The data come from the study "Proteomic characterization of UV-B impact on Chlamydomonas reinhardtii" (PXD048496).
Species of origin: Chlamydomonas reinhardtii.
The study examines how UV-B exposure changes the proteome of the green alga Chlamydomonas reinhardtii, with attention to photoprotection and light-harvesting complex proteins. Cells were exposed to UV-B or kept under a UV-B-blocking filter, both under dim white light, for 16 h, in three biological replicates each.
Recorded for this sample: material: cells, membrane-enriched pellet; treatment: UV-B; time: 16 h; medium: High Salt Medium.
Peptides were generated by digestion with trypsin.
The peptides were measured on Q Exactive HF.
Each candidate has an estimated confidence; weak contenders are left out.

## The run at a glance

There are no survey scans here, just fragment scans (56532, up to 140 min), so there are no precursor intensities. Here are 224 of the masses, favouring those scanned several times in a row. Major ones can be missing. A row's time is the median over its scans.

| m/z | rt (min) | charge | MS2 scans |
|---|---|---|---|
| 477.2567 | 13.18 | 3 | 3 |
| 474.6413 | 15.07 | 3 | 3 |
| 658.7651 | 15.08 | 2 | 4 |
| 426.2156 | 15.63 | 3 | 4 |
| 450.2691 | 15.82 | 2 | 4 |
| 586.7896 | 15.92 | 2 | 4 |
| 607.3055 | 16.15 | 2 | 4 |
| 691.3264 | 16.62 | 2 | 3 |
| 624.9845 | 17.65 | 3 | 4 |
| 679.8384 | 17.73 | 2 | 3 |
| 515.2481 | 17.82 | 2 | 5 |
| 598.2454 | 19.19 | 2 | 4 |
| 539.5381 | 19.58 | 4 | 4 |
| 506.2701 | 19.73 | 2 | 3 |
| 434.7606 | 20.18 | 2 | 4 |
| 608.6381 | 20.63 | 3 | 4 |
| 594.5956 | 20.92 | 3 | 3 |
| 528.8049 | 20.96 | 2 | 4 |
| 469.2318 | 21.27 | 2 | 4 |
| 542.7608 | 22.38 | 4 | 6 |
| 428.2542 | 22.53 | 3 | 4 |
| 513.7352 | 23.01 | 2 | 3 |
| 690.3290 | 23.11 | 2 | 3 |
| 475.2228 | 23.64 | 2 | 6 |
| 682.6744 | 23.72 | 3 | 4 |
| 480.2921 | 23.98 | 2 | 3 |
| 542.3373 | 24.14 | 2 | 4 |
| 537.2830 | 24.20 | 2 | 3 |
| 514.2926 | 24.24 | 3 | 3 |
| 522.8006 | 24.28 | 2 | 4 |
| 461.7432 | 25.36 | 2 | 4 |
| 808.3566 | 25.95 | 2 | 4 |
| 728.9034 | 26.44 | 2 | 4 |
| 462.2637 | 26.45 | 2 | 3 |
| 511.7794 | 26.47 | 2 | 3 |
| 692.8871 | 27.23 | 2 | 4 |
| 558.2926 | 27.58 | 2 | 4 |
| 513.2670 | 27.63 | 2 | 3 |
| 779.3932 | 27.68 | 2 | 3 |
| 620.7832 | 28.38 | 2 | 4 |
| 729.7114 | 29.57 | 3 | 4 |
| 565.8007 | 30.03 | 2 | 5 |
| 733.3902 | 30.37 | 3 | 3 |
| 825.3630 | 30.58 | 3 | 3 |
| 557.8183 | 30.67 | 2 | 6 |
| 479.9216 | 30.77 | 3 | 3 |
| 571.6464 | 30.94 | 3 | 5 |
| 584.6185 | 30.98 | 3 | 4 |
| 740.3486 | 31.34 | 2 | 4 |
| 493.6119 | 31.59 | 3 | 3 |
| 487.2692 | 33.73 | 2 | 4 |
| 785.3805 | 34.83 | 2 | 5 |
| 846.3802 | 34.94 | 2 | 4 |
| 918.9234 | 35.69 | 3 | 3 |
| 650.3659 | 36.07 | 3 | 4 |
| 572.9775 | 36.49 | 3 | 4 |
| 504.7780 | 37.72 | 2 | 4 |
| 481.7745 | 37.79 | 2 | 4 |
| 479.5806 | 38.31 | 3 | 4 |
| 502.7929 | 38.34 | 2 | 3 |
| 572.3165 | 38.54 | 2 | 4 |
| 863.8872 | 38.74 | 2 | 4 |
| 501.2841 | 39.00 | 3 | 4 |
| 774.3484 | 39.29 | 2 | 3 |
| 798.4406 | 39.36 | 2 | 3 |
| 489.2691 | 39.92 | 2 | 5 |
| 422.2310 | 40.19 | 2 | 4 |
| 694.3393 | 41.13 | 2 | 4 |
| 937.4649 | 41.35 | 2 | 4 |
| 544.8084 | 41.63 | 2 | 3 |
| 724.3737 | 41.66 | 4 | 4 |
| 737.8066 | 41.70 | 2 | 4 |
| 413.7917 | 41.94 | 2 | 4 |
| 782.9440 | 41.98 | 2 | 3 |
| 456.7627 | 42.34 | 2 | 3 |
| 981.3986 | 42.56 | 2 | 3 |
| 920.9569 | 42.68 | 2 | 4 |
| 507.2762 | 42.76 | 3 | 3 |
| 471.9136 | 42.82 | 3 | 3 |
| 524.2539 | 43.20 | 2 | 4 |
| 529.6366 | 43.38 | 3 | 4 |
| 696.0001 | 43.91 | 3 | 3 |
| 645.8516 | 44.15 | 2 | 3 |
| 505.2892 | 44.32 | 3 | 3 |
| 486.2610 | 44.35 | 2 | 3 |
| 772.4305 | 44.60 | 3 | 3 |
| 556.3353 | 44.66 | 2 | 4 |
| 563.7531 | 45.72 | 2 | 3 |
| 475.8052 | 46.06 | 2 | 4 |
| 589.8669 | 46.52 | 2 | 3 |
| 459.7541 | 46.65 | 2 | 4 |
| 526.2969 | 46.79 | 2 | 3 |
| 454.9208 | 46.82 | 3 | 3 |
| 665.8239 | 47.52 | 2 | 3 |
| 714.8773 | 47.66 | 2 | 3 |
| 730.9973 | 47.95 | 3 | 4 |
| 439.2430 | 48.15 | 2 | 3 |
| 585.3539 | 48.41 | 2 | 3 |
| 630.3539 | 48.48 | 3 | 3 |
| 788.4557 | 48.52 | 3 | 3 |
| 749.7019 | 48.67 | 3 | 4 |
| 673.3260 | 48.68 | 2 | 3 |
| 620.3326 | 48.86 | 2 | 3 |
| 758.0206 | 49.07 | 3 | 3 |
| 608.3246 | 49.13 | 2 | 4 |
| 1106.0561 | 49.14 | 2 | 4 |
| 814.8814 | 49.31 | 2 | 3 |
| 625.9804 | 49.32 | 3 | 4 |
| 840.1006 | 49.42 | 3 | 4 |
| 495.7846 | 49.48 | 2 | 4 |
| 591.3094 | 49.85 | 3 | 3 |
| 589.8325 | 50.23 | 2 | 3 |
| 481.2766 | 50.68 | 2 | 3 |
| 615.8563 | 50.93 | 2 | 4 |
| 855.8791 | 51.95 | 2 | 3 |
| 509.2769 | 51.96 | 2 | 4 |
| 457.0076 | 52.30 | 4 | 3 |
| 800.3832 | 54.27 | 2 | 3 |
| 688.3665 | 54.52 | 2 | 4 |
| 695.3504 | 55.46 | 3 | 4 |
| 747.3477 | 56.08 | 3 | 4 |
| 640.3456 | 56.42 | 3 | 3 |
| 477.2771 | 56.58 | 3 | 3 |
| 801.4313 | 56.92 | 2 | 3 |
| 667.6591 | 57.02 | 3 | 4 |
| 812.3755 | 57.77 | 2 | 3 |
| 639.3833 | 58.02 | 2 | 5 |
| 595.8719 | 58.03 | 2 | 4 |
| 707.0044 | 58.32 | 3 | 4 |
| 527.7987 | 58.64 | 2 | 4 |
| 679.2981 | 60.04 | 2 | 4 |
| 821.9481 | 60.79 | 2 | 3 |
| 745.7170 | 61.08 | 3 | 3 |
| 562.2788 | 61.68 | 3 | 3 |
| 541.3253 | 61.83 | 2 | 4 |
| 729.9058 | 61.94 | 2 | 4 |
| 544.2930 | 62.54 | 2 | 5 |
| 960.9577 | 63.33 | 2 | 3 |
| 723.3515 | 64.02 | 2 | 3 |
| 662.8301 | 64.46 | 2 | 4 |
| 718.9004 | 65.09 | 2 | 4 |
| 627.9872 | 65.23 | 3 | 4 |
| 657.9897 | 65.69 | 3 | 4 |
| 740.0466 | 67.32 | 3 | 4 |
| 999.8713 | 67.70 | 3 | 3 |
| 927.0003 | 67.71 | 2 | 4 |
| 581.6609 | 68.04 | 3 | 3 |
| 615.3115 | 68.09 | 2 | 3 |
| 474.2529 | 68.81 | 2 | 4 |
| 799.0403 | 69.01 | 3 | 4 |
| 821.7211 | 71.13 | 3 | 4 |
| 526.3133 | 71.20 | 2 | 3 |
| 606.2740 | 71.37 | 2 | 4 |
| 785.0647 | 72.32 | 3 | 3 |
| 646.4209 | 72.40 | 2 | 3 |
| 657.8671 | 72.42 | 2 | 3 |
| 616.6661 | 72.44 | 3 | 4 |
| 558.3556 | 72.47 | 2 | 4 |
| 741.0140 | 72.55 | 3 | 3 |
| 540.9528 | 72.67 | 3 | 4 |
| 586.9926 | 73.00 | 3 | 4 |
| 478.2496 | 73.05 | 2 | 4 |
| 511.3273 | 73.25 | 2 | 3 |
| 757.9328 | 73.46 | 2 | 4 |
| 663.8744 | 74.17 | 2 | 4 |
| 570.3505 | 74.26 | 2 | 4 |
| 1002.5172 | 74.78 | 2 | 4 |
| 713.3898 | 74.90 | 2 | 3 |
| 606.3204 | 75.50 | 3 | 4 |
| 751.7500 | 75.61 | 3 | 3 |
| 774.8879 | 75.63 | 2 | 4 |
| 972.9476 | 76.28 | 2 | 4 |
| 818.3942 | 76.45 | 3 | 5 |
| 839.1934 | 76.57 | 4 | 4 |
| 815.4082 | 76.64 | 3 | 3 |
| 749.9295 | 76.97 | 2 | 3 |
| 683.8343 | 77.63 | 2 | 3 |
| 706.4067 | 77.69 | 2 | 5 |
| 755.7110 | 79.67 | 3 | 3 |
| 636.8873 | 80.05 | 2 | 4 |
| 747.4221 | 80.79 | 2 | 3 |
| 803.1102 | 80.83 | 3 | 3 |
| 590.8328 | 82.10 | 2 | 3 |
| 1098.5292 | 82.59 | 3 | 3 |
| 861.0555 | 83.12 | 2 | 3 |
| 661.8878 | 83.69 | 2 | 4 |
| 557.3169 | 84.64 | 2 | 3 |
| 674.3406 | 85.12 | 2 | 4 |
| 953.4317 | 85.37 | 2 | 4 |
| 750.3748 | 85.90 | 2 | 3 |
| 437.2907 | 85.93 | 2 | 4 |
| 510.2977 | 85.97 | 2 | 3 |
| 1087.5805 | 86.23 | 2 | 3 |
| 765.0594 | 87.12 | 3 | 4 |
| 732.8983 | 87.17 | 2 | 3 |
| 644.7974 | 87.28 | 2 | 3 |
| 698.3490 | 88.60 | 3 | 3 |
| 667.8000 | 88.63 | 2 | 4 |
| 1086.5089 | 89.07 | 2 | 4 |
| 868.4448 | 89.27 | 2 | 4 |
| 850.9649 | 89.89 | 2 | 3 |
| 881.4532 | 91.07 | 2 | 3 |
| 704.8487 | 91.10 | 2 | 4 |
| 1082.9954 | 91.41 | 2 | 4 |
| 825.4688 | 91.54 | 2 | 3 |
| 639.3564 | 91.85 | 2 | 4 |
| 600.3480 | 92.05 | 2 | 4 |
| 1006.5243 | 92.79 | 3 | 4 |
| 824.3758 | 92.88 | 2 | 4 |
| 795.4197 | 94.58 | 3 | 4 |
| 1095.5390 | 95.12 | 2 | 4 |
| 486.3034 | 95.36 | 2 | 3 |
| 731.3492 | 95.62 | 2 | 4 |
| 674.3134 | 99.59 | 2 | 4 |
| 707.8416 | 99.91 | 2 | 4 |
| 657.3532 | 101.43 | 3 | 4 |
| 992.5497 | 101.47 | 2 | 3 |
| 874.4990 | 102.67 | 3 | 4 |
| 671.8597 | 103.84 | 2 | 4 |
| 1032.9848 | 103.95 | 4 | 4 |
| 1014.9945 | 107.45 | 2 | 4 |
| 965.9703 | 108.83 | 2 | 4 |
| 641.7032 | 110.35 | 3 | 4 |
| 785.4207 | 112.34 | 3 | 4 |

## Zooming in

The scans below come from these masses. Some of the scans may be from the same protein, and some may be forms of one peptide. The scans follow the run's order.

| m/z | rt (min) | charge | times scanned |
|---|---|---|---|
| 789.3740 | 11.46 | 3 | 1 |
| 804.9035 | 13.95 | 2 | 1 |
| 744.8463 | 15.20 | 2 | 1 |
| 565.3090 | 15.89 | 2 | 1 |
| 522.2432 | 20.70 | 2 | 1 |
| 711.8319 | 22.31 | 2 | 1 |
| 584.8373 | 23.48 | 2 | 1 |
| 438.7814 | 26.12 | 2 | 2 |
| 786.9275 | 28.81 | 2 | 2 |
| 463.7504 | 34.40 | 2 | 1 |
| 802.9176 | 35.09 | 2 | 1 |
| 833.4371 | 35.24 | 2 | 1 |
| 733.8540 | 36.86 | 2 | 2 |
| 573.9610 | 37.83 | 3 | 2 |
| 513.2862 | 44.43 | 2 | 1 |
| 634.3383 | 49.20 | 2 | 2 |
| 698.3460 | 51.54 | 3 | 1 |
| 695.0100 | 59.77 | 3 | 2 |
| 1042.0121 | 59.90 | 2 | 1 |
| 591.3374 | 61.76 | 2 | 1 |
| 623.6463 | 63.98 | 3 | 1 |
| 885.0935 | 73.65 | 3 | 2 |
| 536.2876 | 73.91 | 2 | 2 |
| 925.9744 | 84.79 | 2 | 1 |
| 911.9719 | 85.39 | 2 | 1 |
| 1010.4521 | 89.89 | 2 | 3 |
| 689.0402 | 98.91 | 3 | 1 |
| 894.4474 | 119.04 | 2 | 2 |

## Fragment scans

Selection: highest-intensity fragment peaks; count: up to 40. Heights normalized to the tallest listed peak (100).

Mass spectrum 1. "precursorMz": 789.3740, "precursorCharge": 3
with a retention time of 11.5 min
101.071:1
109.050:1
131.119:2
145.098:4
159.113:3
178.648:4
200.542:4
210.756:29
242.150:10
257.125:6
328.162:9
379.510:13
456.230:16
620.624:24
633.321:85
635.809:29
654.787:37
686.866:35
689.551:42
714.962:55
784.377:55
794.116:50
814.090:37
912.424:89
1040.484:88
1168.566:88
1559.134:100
Marked peaks: 101.071 = imm(Q); 242.150 = b2; 257.125 = int AGAG; 328.162 = int QQA; 456.230 = y4; 784.377 = y8; 912.424 = y10; 1040.484 = y12; 1168.566 = y14
Match: LQQATEQQEAAGAGAGAGAAEHGSR (0.90)
Protein: Uncharacterized protein (CHLRE_09g415400v5, A0A2K3DG04)

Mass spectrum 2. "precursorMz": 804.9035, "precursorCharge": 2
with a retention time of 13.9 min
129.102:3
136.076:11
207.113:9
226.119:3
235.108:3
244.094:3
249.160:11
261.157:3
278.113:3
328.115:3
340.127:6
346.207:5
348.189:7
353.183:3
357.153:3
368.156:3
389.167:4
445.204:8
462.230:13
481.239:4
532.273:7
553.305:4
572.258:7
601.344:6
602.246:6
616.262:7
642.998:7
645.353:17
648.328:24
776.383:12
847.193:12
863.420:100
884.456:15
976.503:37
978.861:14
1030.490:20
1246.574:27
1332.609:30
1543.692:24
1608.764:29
Marked peaks: 129.102 = y1-H2O; 136.076 = imm(Y); 249.160 = a2; 261.157 = y2; 278.113 = int YN; 348.189 = y3; 357.153 = int NNQ; 445.204 = y4-NH3; 462.230 = y4; 616.262 = b5-NH3; 648.328 = y6; 776.383 = y7; 863.420 = y8; 976.503 = y9; 1030.490 = b9-H2O
Match: LYNNQLSQSVNSNK (0.99)
Protein: DNA-directed RNA polymerase subunit (rpoC1, A0A218N8D6)

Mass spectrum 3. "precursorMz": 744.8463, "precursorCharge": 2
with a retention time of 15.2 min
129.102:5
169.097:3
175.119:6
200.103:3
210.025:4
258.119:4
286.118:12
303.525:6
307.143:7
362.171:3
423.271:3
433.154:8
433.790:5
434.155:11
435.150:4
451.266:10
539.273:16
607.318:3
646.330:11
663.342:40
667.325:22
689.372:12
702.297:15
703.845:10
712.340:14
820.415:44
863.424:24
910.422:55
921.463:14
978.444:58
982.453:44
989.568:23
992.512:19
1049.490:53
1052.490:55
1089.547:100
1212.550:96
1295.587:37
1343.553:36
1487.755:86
Marked peaks: 175.119 = y1; 451.266 = y3; 663.342 = y5; 712.340 = prec-CH4SO²⁺; 863.424 = y7; 978.444 = y8; 1049.490 = y9; 1212.550 = y10; 1295.587 = y11-CH4SO
Match: KM(ox)YADAEPDYLR with an M+1 precursor (0.99)
Protein: Uncharacterized protein (CHLRE_07g340200v5, A8ITK6)

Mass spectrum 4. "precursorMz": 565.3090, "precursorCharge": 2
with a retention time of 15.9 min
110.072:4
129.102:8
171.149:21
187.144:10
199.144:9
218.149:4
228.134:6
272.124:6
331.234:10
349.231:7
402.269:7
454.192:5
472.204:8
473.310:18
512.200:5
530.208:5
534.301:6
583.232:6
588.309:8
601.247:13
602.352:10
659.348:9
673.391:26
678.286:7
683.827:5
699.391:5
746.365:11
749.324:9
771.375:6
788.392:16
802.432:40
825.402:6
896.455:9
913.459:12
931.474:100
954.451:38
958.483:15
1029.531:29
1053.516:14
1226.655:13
Marked peaks: 129.102 = y1-H2O; 171.149 = a2; 199.144 = b2; 218.149 = y2; 272.124 = int AEA; 331.234 = y3; 402.269 = y4; 473.310 = y5; 602.352 = y6; 673.391 = y7; 802.432 = y8; 913.459 = y9-H2O; 931.474 = y9
Match: VVEEAEAALAK (0.99)
Protein: protein disulfide-isomerase (CHLRE_01g033550v5, A8HQT1)

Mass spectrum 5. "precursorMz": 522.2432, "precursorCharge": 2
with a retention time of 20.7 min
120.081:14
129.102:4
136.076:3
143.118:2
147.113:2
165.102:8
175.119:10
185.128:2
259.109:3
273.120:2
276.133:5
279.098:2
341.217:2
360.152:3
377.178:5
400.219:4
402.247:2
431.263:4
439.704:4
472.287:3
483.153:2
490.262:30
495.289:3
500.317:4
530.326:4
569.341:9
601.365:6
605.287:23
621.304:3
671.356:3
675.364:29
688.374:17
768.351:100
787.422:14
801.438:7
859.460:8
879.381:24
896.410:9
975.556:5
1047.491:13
Marked peaks: 120.081 = imm(F); 136.076 = imm(Y); 175.119 = y1; 259.109 = b2-NH3; 273.120 = y2-NH3; 276.133 = b2; 279.098 = int YD; 360.152 = y3-NH3; 377.178 = y3; 439.704 = y7-H2O²⁺; 490.262 = y4; 605.287 = y5; 768.351 = y6; 879.381 = y7-NH3; 896.410 = y7
Match: FQYDLSDR (0.99)
Protein: Uncharacterized protein (CHLRE_09g416800v5, A8J525)

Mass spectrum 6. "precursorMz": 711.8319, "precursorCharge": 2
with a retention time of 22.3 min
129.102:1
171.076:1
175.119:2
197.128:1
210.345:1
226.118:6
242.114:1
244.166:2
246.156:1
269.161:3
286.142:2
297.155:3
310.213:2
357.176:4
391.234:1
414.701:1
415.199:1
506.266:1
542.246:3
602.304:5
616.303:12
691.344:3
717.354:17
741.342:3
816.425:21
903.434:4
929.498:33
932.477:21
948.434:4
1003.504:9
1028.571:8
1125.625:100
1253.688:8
Marked peaks: 129.102 = y1-H2O; 171.076 = b2-H2O; 242.114 = b3-H2O; 244.166 = y2; 391.234 = y3; 506.266 = y4; 932.477 = y8; 1003.504 = y9
Match: STAC(cam)APETVDFPK (0.90)
Protein: Pherophorin-C6 protein (Q3HTK1)

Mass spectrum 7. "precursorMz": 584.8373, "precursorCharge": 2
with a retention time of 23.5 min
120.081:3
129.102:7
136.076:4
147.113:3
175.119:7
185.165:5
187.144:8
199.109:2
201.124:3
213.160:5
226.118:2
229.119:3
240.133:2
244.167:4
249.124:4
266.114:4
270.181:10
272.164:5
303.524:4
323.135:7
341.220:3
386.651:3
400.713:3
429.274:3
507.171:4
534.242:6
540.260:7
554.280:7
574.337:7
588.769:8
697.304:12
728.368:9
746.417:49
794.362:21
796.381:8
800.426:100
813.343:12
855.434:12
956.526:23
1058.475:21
Marked peaks: 175.119 = y1; 185.165 = a2; 213.160 = b2; 270.181 = b3; 400.713 = y7²⁺; 574.337 = y5; 800.426 = y7; 956.526 = y9
Match: VLGVPEQGTLR (0.98)
Protein: Ribosomal RNA-processing protein 40 (CHLRE_07g319900v5, A8I6W9)

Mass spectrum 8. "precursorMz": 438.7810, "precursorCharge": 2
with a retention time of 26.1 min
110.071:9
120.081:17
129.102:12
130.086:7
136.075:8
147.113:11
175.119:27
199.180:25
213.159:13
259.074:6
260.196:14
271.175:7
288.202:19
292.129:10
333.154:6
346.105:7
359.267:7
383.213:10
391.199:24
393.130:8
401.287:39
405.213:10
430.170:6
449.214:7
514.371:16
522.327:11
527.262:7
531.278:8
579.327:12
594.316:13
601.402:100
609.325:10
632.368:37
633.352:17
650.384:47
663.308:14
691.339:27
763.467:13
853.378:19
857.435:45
Marked peaks: 129.102 = y1-H2O; 130.086 = y1-NH3; 136.075 = imm(Y); 147.113 = y1; 199.180 = a2; 260.196 = y2; 359.267 = y3; 391.199 = int QYV; 405.213 = int IQY; 522.327 = y4; 633.352 = y5-NH3; 650.384 = y5; 763.467 = y6
Match: LIQYVIK (0.98)
Protein: DNA-directed RNA polymerase subunit (rpoC1, A0A218N8D6)

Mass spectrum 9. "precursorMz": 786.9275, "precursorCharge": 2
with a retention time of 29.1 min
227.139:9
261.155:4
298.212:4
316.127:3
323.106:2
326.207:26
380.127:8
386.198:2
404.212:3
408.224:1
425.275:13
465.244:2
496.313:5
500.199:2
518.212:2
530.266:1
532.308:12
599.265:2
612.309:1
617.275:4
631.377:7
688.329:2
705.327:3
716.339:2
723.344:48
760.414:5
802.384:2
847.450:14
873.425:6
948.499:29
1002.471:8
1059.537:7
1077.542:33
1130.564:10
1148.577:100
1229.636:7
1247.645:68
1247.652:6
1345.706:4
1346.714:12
Marked peaks: 227.139 = b2; 298.212 = a3; 326.207 = b3; 404.212 = y3; 425.275 = b4; 496.313 = b5; 530.266 = y9-H2O²⁺; 532.308 = y4; 631.377 = y5; 760.414 = y6; 847.450 = y7; 948.499 = y8; 1059.537 = y9-H2O; 1077.542 = y9; 1130.564 = y10-H2O; 1148.577 = y10; 1229.636 = y11-H2O; 1247.645 = y11; 1346.714 = y12
Match: (fo)-VVVVAETSEVKQEK (0.90)
Protein: Uncharacterized protein (CHLRE_07g340200v5, A8ITK6)

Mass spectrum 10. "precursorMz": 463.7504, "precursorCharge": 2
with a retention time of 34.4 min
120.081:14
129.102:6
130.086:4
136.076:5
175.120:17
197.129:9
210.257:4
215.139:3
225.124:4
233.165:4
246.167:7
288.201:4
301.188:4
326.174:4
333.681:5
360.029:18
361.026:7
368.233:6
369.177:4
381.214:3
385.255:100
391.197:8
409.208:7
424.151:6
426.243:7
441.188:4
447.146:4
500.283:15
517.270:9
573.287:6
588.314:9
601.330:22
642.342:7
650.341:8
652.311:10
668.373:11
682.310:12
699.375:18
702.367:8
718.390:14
Marked peaks: 175.120 = y1; 197.129 = a2; 215.139 = int LT; 225.124 = b2; 288.201 = y2; 326.174 = b3; 368.233 = y3-NH3; 385.255 = y3; 409.208 = b4-H2O; 500.283 = y4; 601.330 = y5; 702.367 = y6
Match: (pyro)-QLTTDPLR (0.99)
Protein: S1 motif domain-containing protein (CHLRE_03g148950v5, A8J2S3)

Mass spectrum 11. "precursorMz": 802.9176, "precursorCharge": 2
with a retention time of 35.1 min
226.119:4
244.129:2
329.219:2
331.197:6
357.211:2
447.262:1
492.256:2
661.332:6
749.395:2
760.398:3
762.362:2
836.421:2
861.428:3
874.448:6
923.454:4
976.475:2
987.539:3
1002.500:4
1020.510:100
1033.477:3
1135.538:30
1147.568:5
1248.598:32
Marked peaks: 226.119 = b3-H2O; 244.129 = b3; 329.219 = a4; 357.211 = b4; 492.256 = y4; 749.395 = y7; 836.421 = y8; 923.454 = y9; 1002.500 = y10-H2O; 1020.510 = y10; 1135.538 = y11
Match: ATALLDPSSGTVGPYR (0.99)
Protein: Uncharacterized protein (CHLRE_09g416800v5, A8J525)

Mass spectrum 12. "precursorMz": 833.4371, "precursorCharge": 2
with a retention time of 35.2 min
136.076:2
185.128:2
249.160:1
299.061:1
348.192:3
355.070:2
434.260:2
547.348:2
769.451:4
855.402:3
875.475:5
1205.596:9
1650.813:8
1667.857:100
Marked peaks: 136.076 = imm(Y); 185.128 = b2; 348.192 = b3; 434.260 = y4; 547.348 = y5; 875.475 = y8; 1205.596 = y11
Match: AIYISNEEAQLTVSK (0.90)
Protein: DNA-directed RNA polymerase subunit (rpoC1, A0A218N8D6)

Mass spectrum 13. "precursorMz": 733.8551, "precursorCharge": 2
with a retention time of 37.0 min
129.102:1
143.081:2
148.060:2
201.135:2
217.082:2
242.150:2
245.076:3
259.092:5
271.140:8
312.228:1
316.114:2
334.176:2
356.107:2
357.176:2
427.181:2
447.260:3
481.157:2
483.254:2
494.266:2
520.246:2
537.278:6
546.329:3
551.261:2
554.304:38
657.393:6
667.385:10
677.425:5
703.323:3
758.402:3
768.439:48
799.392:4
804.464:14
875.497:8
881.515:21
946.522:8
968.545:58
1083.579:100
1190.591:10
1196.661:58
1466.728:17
Marked peaks: 148.060 = y1; 259.092 = y2-H2O; 657.393 = b7; 804.464 = b8; 875.497 = b9; 946.522 = b10; 1190.591 = b12
Match: KTSVLGAFAAEDEE (0.90)
Protein: protein disulfide-isomerase (CHLRE_01g033550v5, A8HQT1)

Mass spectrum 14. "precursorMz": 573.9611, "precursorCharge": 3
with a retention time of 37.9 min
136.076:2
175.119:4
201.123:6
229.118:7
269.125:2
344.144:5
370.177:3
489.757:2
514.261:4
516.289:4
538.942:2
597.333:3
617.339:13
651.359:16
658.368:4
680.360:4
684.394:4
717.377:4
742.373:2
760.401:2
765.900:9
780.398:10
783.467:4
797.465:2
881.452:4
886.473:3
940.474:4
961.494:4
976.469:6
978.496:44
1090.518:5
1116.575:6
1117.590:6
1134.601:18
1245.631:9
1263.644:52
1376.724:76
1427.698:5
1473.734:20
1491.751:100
Marked peaks: 136.076 = imm(Y); 175.119 = y1; 201.123 = a2; 229.118 = b2; 344.144 = b3; 489.757 = y8²⁺; 514.261 = int DIER; 516.289 = y4; 617.339 = y5; 680.360 = y11-NH3²⁺; 742.373 = b6; 780.398 = y6; 881.452 = y7; 940.474 = b8; 978.496 = y8; 1134.601 = y9; 1245.631 = y10-H2O; 1263.644 = y10; 1376.724 = y11; 1473.734 = y12-H2O; 1491.751 = y12
Match: (fo)-SLDIERPTYTNLNR (0.85); something else (0.15)
Protein: Tubulin alpha-1 chain (TUBA1, P09204) (or a close relative)

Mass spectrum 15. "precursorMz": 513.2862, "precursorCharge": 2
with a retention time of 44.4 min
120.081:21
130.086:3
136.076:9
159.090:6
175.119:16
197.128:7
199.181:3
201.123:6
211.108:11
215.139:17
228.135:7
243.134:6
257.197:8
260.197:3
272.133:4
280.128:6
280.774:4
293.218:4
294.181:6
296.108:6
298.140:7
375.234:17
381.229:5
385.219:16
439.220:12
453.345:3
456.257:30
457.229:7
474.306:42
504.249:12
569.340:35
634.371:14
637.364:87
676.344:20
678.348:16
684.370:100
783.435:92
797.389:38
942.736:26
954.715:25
Marked peaks: 175.119 = y1; 211.108 = int LD(-h2o); 215.139 = a2; 243.134 = b2; 272.133 = y2; 385.219 = y3; 439.220 = b4-H2O; 456.257 = y4; 457.229 = b4; 569.340 = y5; 684.370 = y6; 783.435 = y7
Match: EIVDLALD(-h2o)R (0.90)
Protein: Tubulin alpha-1 chain (TUBA1, P09204) (or a close relative)

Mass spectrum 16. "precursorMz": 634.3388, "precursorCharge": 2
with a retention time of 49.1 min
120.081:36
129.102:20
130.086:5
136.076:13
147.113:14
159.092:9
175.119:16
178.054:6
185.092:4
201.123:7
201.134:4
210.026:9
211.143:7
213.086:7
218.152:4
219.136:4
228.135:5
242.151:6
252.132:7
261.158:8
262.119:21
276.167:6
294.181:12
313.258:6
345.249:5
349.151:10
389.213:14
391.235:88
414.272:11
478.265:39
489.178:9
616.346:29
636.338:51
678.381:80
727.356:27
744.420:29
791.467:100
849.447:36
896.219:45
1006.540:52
Marked peaks: 120.081 = imm(F); 129.102 = y1-H2O; 130.086 = y1-NH3; 147.113 = y1; 185.092 = int SP; 201.123 = int IS; 242.151 = int QI; 262.119 = b2; 294.181 = y2; 349.151 = b3; 391.235 = y3; 478.265 = y4; 678.381 = y6; 791.467 = y7
Match: FNSQISLSPFK (0.99)
Protein: DNA-directed RNA polymerase subunit (rpoC1, A0A218N8D6)

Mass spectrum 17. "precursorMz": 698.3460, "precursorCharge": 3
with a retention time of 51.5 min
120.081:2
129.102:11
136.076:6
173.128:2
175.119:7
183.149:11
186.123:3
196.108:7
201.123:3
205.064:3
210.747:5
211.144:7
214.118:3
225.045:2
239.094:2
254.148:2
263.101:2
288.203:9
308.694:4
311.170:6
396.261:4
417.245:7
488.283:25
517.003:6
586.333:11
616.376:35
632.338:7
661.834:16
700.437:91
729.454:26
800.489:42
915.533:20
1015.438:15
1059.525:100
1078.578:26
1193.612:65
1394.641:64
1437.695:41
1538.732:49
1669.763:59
Marked peaks: 136.076 = imm(Y); 175.119 = y1; 183.149 = int PI-CO; 186.123 = a2; 196.108 = b2-H2O; 211.144 = int PI; 214.118 = b2; 288.203 = y2; 308.694 = y5²⁺; 311.170 = b3; 417.245 = y3; 488.283 = y4; 616.376 = y5; 661.834 = y11²⁺; 729.454 = y6; 800.489 = y7; 915.533 = y8; 1015.438 = b9; 1078.578 = y9; 1193.612 = y10; 1437.695 = y12; 1538.732 = y13; 1669.763 = y14
Match: (fo)-GKPIMTDEDYDALKAELR (0.80); something else (0.20)
Protein: Uncharacterized protein (CHLRE_07g340200v5, A8ITK6), if the peptide is right

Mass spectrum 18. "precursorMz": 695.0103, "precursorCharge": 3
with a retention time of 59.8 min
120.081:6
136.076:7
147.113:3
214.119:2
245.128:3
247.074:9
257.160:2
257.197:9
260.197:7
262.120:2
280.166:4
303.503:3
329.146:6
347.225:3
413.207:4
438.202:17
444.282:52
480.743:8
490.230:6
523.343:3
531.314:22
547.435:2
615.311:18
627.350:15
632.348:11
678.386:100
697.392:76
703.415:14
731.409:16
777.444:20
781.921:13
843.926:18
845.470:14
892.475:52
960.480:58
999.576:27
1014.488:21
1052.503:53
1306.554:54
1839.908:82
Marked peaks: 120.081 = imm(F); 147.113 = y1; 214.119 = int NV; 257.160 = y5-H2O²⁺; 260.197 = y2; 262.120 = int FN; 329.146 = int VND; 347.225 = y3; 444.282 = y4; 480.743 = b8²⁺; 490.230 = int EFNV; 531.314 = y5; 615.311 = b5-NH3; 632.348 = b5; 678.386 = y6; 703.415 = a6; 731.409 = b6; 777.444 = y7; 892.475 = y8; 960.480 = b8; 1014.488 = b9-NH3; 1052.503 = y9
Match: KIEFNVNDAC(cam)DVFSPSLK (0.99)
Protein: Pherophorin-C6 protein (Q3HTK1)

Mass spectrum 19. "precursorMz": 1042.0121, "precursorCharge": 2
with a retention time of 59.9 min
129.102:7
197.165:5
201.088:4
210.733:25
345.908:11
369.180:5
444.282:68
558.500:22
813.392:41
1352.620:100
Marked peaks: 129.102 = y1-H2O; 444.282 = y4; 1352.620 = y12
Match: KIEFNVNDAC(cam)DVFSPSLK (0.60); something else (0.40)
Protein: Pherophorin-C6 protein (Q3HTK1), if the peptide is right

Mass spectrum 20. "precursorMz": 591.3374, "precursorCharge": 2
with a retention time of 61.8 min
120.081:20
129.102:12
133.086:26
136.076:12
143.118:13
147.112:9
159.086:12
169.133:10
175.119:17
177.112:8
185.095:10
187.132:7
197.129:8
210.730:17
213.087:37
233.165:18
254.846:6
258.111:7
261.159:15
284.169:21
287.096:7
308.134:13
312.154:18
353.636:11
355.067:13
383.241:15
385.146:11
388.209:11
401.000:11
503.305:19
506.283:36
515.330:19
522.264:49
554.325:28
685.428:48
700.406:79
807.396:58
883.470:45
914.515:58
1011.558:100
Marked peaks: 120.081 = imm(F); 129.102 = y1-H2O; 143.118 = a2; 147.112 = y1; 284.169 = y2; 312.154 = int PDV; 383.241 = y3; 506.283 = y9²⁺; 700.406 = y6; 914.515 = y8; 1011.558 = y9
Match: GLPDVFGLVHK (0.99)
Protein: S1 motif domain-containing protein (CHLRE_03g148950v5, A8J2S3)

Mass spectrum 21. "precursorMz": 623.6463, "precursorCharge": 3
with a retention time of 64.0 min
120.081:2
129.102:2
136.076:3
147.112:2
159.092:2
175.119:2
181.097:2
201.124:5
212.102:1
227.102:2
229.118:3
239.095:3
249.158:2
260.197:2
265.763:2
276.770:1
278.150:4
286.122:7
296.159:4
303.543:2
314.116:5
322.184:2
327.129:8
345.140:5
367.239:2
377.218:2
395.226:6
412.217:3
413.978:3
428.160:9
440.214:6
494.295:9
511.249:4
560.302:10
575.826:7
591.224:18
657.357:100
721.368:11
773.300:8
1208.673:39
Marked peaks: 129.102 = y1-H2O; 136.076 = imm(Y); 147.112 = y1; 201.124 = y2-NH3; 212.102 = int PGG; 229.118 = int DL; 278.150 = int PPT-H2O; 286.122 = a3; 296.159 = int PPT; 314.116 = b3; 327.129 = int PGGD; 395.226 = int PPTV; 428.160 = b4; 440.214 = int PGGDL; 494.295 = int PPTVV; 511.249 = int PGGDLA; 560.302 = y6; 575.826 = y12²⁺; 591.224 = b5; 657.357 = y7
Match: C(pyrocam)GINYQPPTVVPGGDLAK (0.40); something else (0.60)
Protein: Tubulin alpha-1 chain (TUBA1, P09204), if the peptide is right

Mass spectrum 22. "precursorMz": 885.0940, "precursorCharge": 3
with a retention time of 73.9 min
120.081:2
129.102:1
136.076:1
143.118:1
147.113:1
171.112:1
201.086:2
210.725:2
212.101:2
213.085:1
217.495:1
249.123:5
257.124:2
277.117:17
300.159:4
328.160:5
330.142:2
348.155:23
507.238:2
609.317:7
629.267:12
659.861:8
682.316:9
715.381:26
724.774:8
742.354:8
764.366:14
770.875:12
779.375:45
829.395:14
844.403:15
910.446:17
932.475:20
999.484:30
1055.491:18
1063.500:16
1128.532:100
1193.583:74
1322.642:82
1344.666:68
Marked peaks: 120.081 = imm(F); 129.102 = y1-H2O; 136.076 = imm(Y); 143.118 = int VA-CO; 147.113 = y1; 171.112 = int VA; 201.086 = int AE; 249.123 = int FE-CO; 257.124 = int NAA; 277.117 = int FE; 330.142 = int AFE-H2O; 348.155 = int AFE; 507.238 = y4-NH3; 629.267 = b5; 682.316 = y6; 715.381 = y7-CH4SO; 742.354 = b6; 764.366 = b14²⁺; 779.375 = y7; 829.395 = b7; 910.446 = b8-H2O; 999.484 = b9; 1055.491 = y9; 1128.532 = b10
Match: AYHEQLSVAEITNAAFEPASM(ox)MVK (0.50); AYHEQLSVAEITNAAFEPASMM(ox)VK (0.40)
Protein: Tubulin alpha-1 chain (TUBA1, P09204) (or a close relative)

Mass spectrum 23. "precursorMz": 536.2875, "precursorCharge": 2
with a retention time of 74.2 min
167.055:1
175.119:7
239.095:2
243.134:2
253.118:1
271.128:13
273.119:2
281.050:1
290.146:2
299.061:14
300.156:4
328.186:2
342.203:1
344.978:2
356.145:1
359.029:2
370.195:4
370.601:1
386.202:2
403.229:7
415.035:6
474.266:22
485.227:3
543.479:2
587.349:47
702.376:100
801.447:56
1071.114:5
Marked peaks: 175.119 = y1; 243.134 = a2; 253.118 = b2-H2O; 271.128 = b2; 273.119 = y2-NH3; 290.146 = y2; 300.156 = int DLA; 328.186 = int IVD; 342.203 = a3; 370.195 = b3; 386.202 = y3-NH3; 403.229 = y3; 474.266 = y4; 485.227 = b4; 587.349 = y5; 702.376 = y6; 801.447 = y7
Match: (fo)-EIVDLALDR (0.85); something else (0.15)
Protein: Tubulin alpha-1 chain (TUBA1, P09204) (or a close relative)

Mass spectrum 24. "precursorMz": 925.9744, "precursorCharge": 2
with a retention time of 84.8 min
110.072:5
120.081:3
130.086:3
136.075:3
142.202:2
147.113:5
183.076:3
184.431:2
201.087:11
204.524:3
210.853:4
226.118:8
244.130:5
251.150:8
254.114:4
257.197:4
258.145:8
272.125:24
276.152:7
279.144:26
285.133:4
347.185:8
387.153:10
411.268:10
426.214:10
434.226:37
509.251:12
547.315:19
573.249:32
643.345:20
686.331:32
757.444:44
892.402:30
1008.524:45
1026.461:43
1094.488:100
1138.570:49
Marked peaks: 110.072 = imm(H); 120.081 = imm(F); 130.086 = y1-NH3; 136.075 = imm(Y); 147.113 = y1; 183.076 = int AE-H2O; 201.087 = int AE; 251.150 = a2; 258.145 = y2-H2O; 276.152 = y2; 279.144 = b2; 285.133 = int HF; 426.214 = b3; 434.226 = y4; 509.251 = b4-CH4SO; 547.315 = y5; 573.249 = b4; 686.331 = b5; 757.444 = y7; 1094.488 = b9
Match: (fo)-IHFM(ox)LSSYAPIISAEK (0.85); something else (0.15)
Protein: Tubulin alpha-1 chain (TUBA1, P09204) (or a close relative)

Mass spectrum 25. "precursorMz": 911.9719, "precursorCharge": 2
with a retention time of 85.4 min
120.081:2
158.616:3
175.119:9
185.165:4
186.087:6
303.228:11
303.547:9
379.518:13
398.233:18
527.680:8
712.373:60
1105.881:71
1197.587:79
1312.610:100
Marked peaks: 120.081 = imm(F); 175.119 = y1; 185.165 = a2; 186.087 = int NA; 398.233 = b4; 712.373 = y5; 1197.587 = y9; 1312.610 = y10
Match: LVNAIDQEIDNYFIR (0.90)
Protein: DNA-directed RNA polymerase subunit (rpoC1, A0A218N8D6)

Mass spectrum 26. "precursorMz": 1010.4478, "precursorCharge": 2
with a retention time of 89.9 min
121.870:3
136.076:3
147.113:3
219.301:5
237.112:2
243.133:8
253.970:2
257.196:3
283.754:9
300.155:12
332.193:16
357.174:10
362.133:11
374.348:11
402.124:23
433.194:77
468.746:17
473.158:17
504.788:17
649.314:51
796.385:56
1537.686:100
Marked peaks: 147.113 = y1; 243.133 = b2; 300.155 = b3; 332.193 = y4; 357.174 = b4; 649.314 = y7; 796.385 = y8
Match: (fo)-TIGGGDDAFNTFFSETGAGK (0.40); something else (0.60)
Protein: Tubulin alpha-1 chain (TUBA1, P09204) (or a close relative), if the peptide is right

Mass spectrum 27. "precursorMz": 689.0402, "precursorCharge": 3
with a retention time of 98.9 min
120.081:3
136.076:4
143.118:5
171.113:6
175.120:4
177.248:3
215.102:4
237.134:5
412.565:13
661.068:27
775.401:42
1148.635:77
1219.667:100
Marked peaks: 136.076 = imm(Y); 143.118 = a2; 171.113 = b2; 175.120 = y1; 215.102 = int VD; 237.134 = int HV; 1148.635 = y9; 1219.667 = y10
Match: VAVDPQHVAQELEVYLVR (0.60); something else (0.40)
Protein: S1 motif domain-containing protein (CHLRE_03g148950v5, A8J2S3), if the peptide is right

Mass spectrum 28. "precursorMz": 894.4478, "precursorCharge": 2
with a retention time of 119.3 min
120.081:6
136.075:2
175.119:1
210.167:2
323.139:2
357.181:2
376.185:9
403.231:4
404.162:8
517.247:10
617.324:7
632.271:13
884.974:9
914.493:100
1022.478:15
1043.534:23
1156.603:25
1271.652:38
Marked peaks: 120.081 = imm(F); 175.119 = y1; 376.185 = int FLD; 403.231 = y3; 404.162 = b3; 517.247 = b4; 617.324 = y5; 632.271 = b5; 914.493 = y8; 1043.534 = y9; 1156.603 = y10; 1271.652 = y11
Match: C(pyrocam)IFLDLEPTVVDEVR (0.70); something else (0.30)
Protein: Tubulin alpha-1 chain (TUBA1, P09204) (or a close relative), if the peptide is right

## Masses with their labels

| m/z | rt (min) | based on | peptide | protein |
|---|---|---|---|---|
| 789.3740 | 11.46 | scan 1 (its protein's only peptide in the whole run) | LQQATEQQEAAGAGAGAGAAEHGSR | Uncharacterized protein (A0A2K3DG04) (rests on one peptide) |
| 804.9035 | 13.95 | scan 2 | LYNNQLSQSVNSNK | rpoC1 |
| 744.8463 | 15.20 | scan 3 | KM(ox)YADAEPDYLR with an M+1 precursor | Uncharacterized protein (A8ITK6) |
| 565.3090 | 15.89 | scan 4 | VVEEAEAALAK | protein disulfide-isomerase (A8HQT1) |
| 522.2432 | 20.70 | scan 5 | FQYDLSDR | Uncharacterized protein (A8J525) |
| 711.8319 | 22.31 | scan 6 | STAC(cam)APETVDFPK | Pherophorin-C6 protein (Q3HTK1) |
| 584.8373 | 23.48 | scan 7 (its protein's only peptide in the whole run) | VLGVPEQGTLR | Ribosomal RNA-processing protein 40 (A8I6W9) (rests on one peptide) |
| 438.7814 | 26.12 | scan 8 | LIQYVIK | rpoC1 |
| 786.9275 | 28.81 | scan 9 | (fo)-VVVVAETSEVKQEK | Uncharacterized protein (A8ITK6) |
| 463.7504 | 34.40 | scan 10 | (pyro)-QLTTDPLR | S1 motif domain-containing protein (A8J2S3) |
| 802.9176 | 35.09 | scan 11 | ATALLDPSSGTVGPYR | Uncharacterized protein (A8J525) |
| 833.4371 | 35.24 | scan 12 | AIYISNEEAQLTVSK | rpoC1 |
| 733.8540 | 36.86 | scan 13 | KTSVLGAFAAEDEE | protein disulfide-isomerase (A8HQT1) |
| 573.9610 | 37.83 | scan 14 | (fo)-SLDIERPTYTNLNR | TUBA1 (or a close relative) |
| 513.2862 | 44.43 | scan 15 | EIVDLALD(-h2o)R | TUBA1 (or a close relative) |
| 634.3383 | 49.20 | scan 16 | FNSQISLSPFK | rpoC1 |
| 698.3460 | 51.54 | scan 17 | (fo)-GKPIMTDEDYDALKAELR (uncertain) | Uncharacterized protein (A8ITK6), if the peptide is right |
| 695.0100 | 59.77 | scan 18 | KIEFNVNDAC(cam)DVFSPSLK | Pherophorin-C6 protein (Q3HTK1) |
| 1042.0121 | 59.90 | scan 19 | KIEFNVNDAC(cam)DVFSPSLK (uncertain) | Pherophorin-C6 protein (Q3HTK1), if the peptide is right |
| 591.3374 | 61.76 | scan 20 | GLPDVFGLVHK | S1 motif domain-containing protein (A8J2S3) |
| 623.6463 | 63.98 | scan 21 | C(pyrocam)GINYQPPTVVPGGDLAK (only a guess) | TUBA1, if the peptide is right |
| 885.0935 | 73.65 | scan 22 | AYHEQLSVAEITNAAFEPASM(ox)MVK (site uncertain) | TUBA1 (or a close relative) |
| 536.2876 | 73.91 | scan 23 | (fo)-EIVDLALDR | TUBA1 (or a close relative) |
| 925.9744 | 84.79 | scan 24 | (fo)-IHFM(ox)LSSYAPIISAEK | TUBA1 (or a close relative) |
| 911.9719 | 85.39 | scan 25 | LVNAIDQEIDNYFIR | rpoC1 |
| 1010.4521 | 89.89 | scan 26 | (fo)-TIGGGDDAFNTFFSETGAGK (only a guess) | TUBA1 (or a close relative), if the peptide is right |
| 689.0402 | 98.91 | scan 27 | VAVDPQHVAQELEVYLVR (uncertain) | S1 motif domain-containing protein (A8J2S3), if the peptide is right |
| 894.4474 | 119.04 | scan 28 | C(pyrocam)IFLDLEPTVVDEVR (uncertain) | TUBA1 (or a close relative), if the peptide is right |

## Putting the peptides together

- Scans 2, 8, 12, 16 and 25: 5 peptides of DNA-directed RNA polymerase subunit (rpoC1, A0A218N8D6). These scans cover residues 91-105, 571-577, 719-729, 752-765 and 1912-1926 of its 1932 residues.
- Scans 3 and 9: 2 peptides of Uncharacterized protein (CHLRE_07g340200v5, A8ITK6). These scans cover residues 173-184 and 299-312 of its 333 residues. Scan 17 may belong here too.
- Scans 4 and 13: 2 peptides of protein disulfide-isomerase (CHLRE_01g033550v5, A8HQT1). These scans cover residues 177-187 and 241-254 of its 254 residues.
- Scans 5 and 11: 2 peptides of Uncharacterized protein (CHLRE_09g416800v5, A8J525). These scans cover residues 5-12 and 32-47 of its 213 residues.
- Scans 6 and 18: 2 peptides of Pherophorin-C6 protein (Q3HTK1). These scans cover residues 78-95 and 335-347 of its 501 residues. Scan 19 may belong here too.
- Scans 10 and 20: 2 peptides of S1 motif domain-containing protein (CHLRE_03g148950v5, A8J2S3). These scans cover residues 197-207 and 248-255 of its 360 residues. Scan 27 may belong here too.
- Scans 14, 15, 22, 23 and 24: 4 peptides of Tubulin alpha-1 chain (TUBA1, P09204). These scans cover residues 113-121, 216-229 and 265-304 of its 451 residues. Each could also come from a close relative. Scans 21, 26 and 28 may belong here too.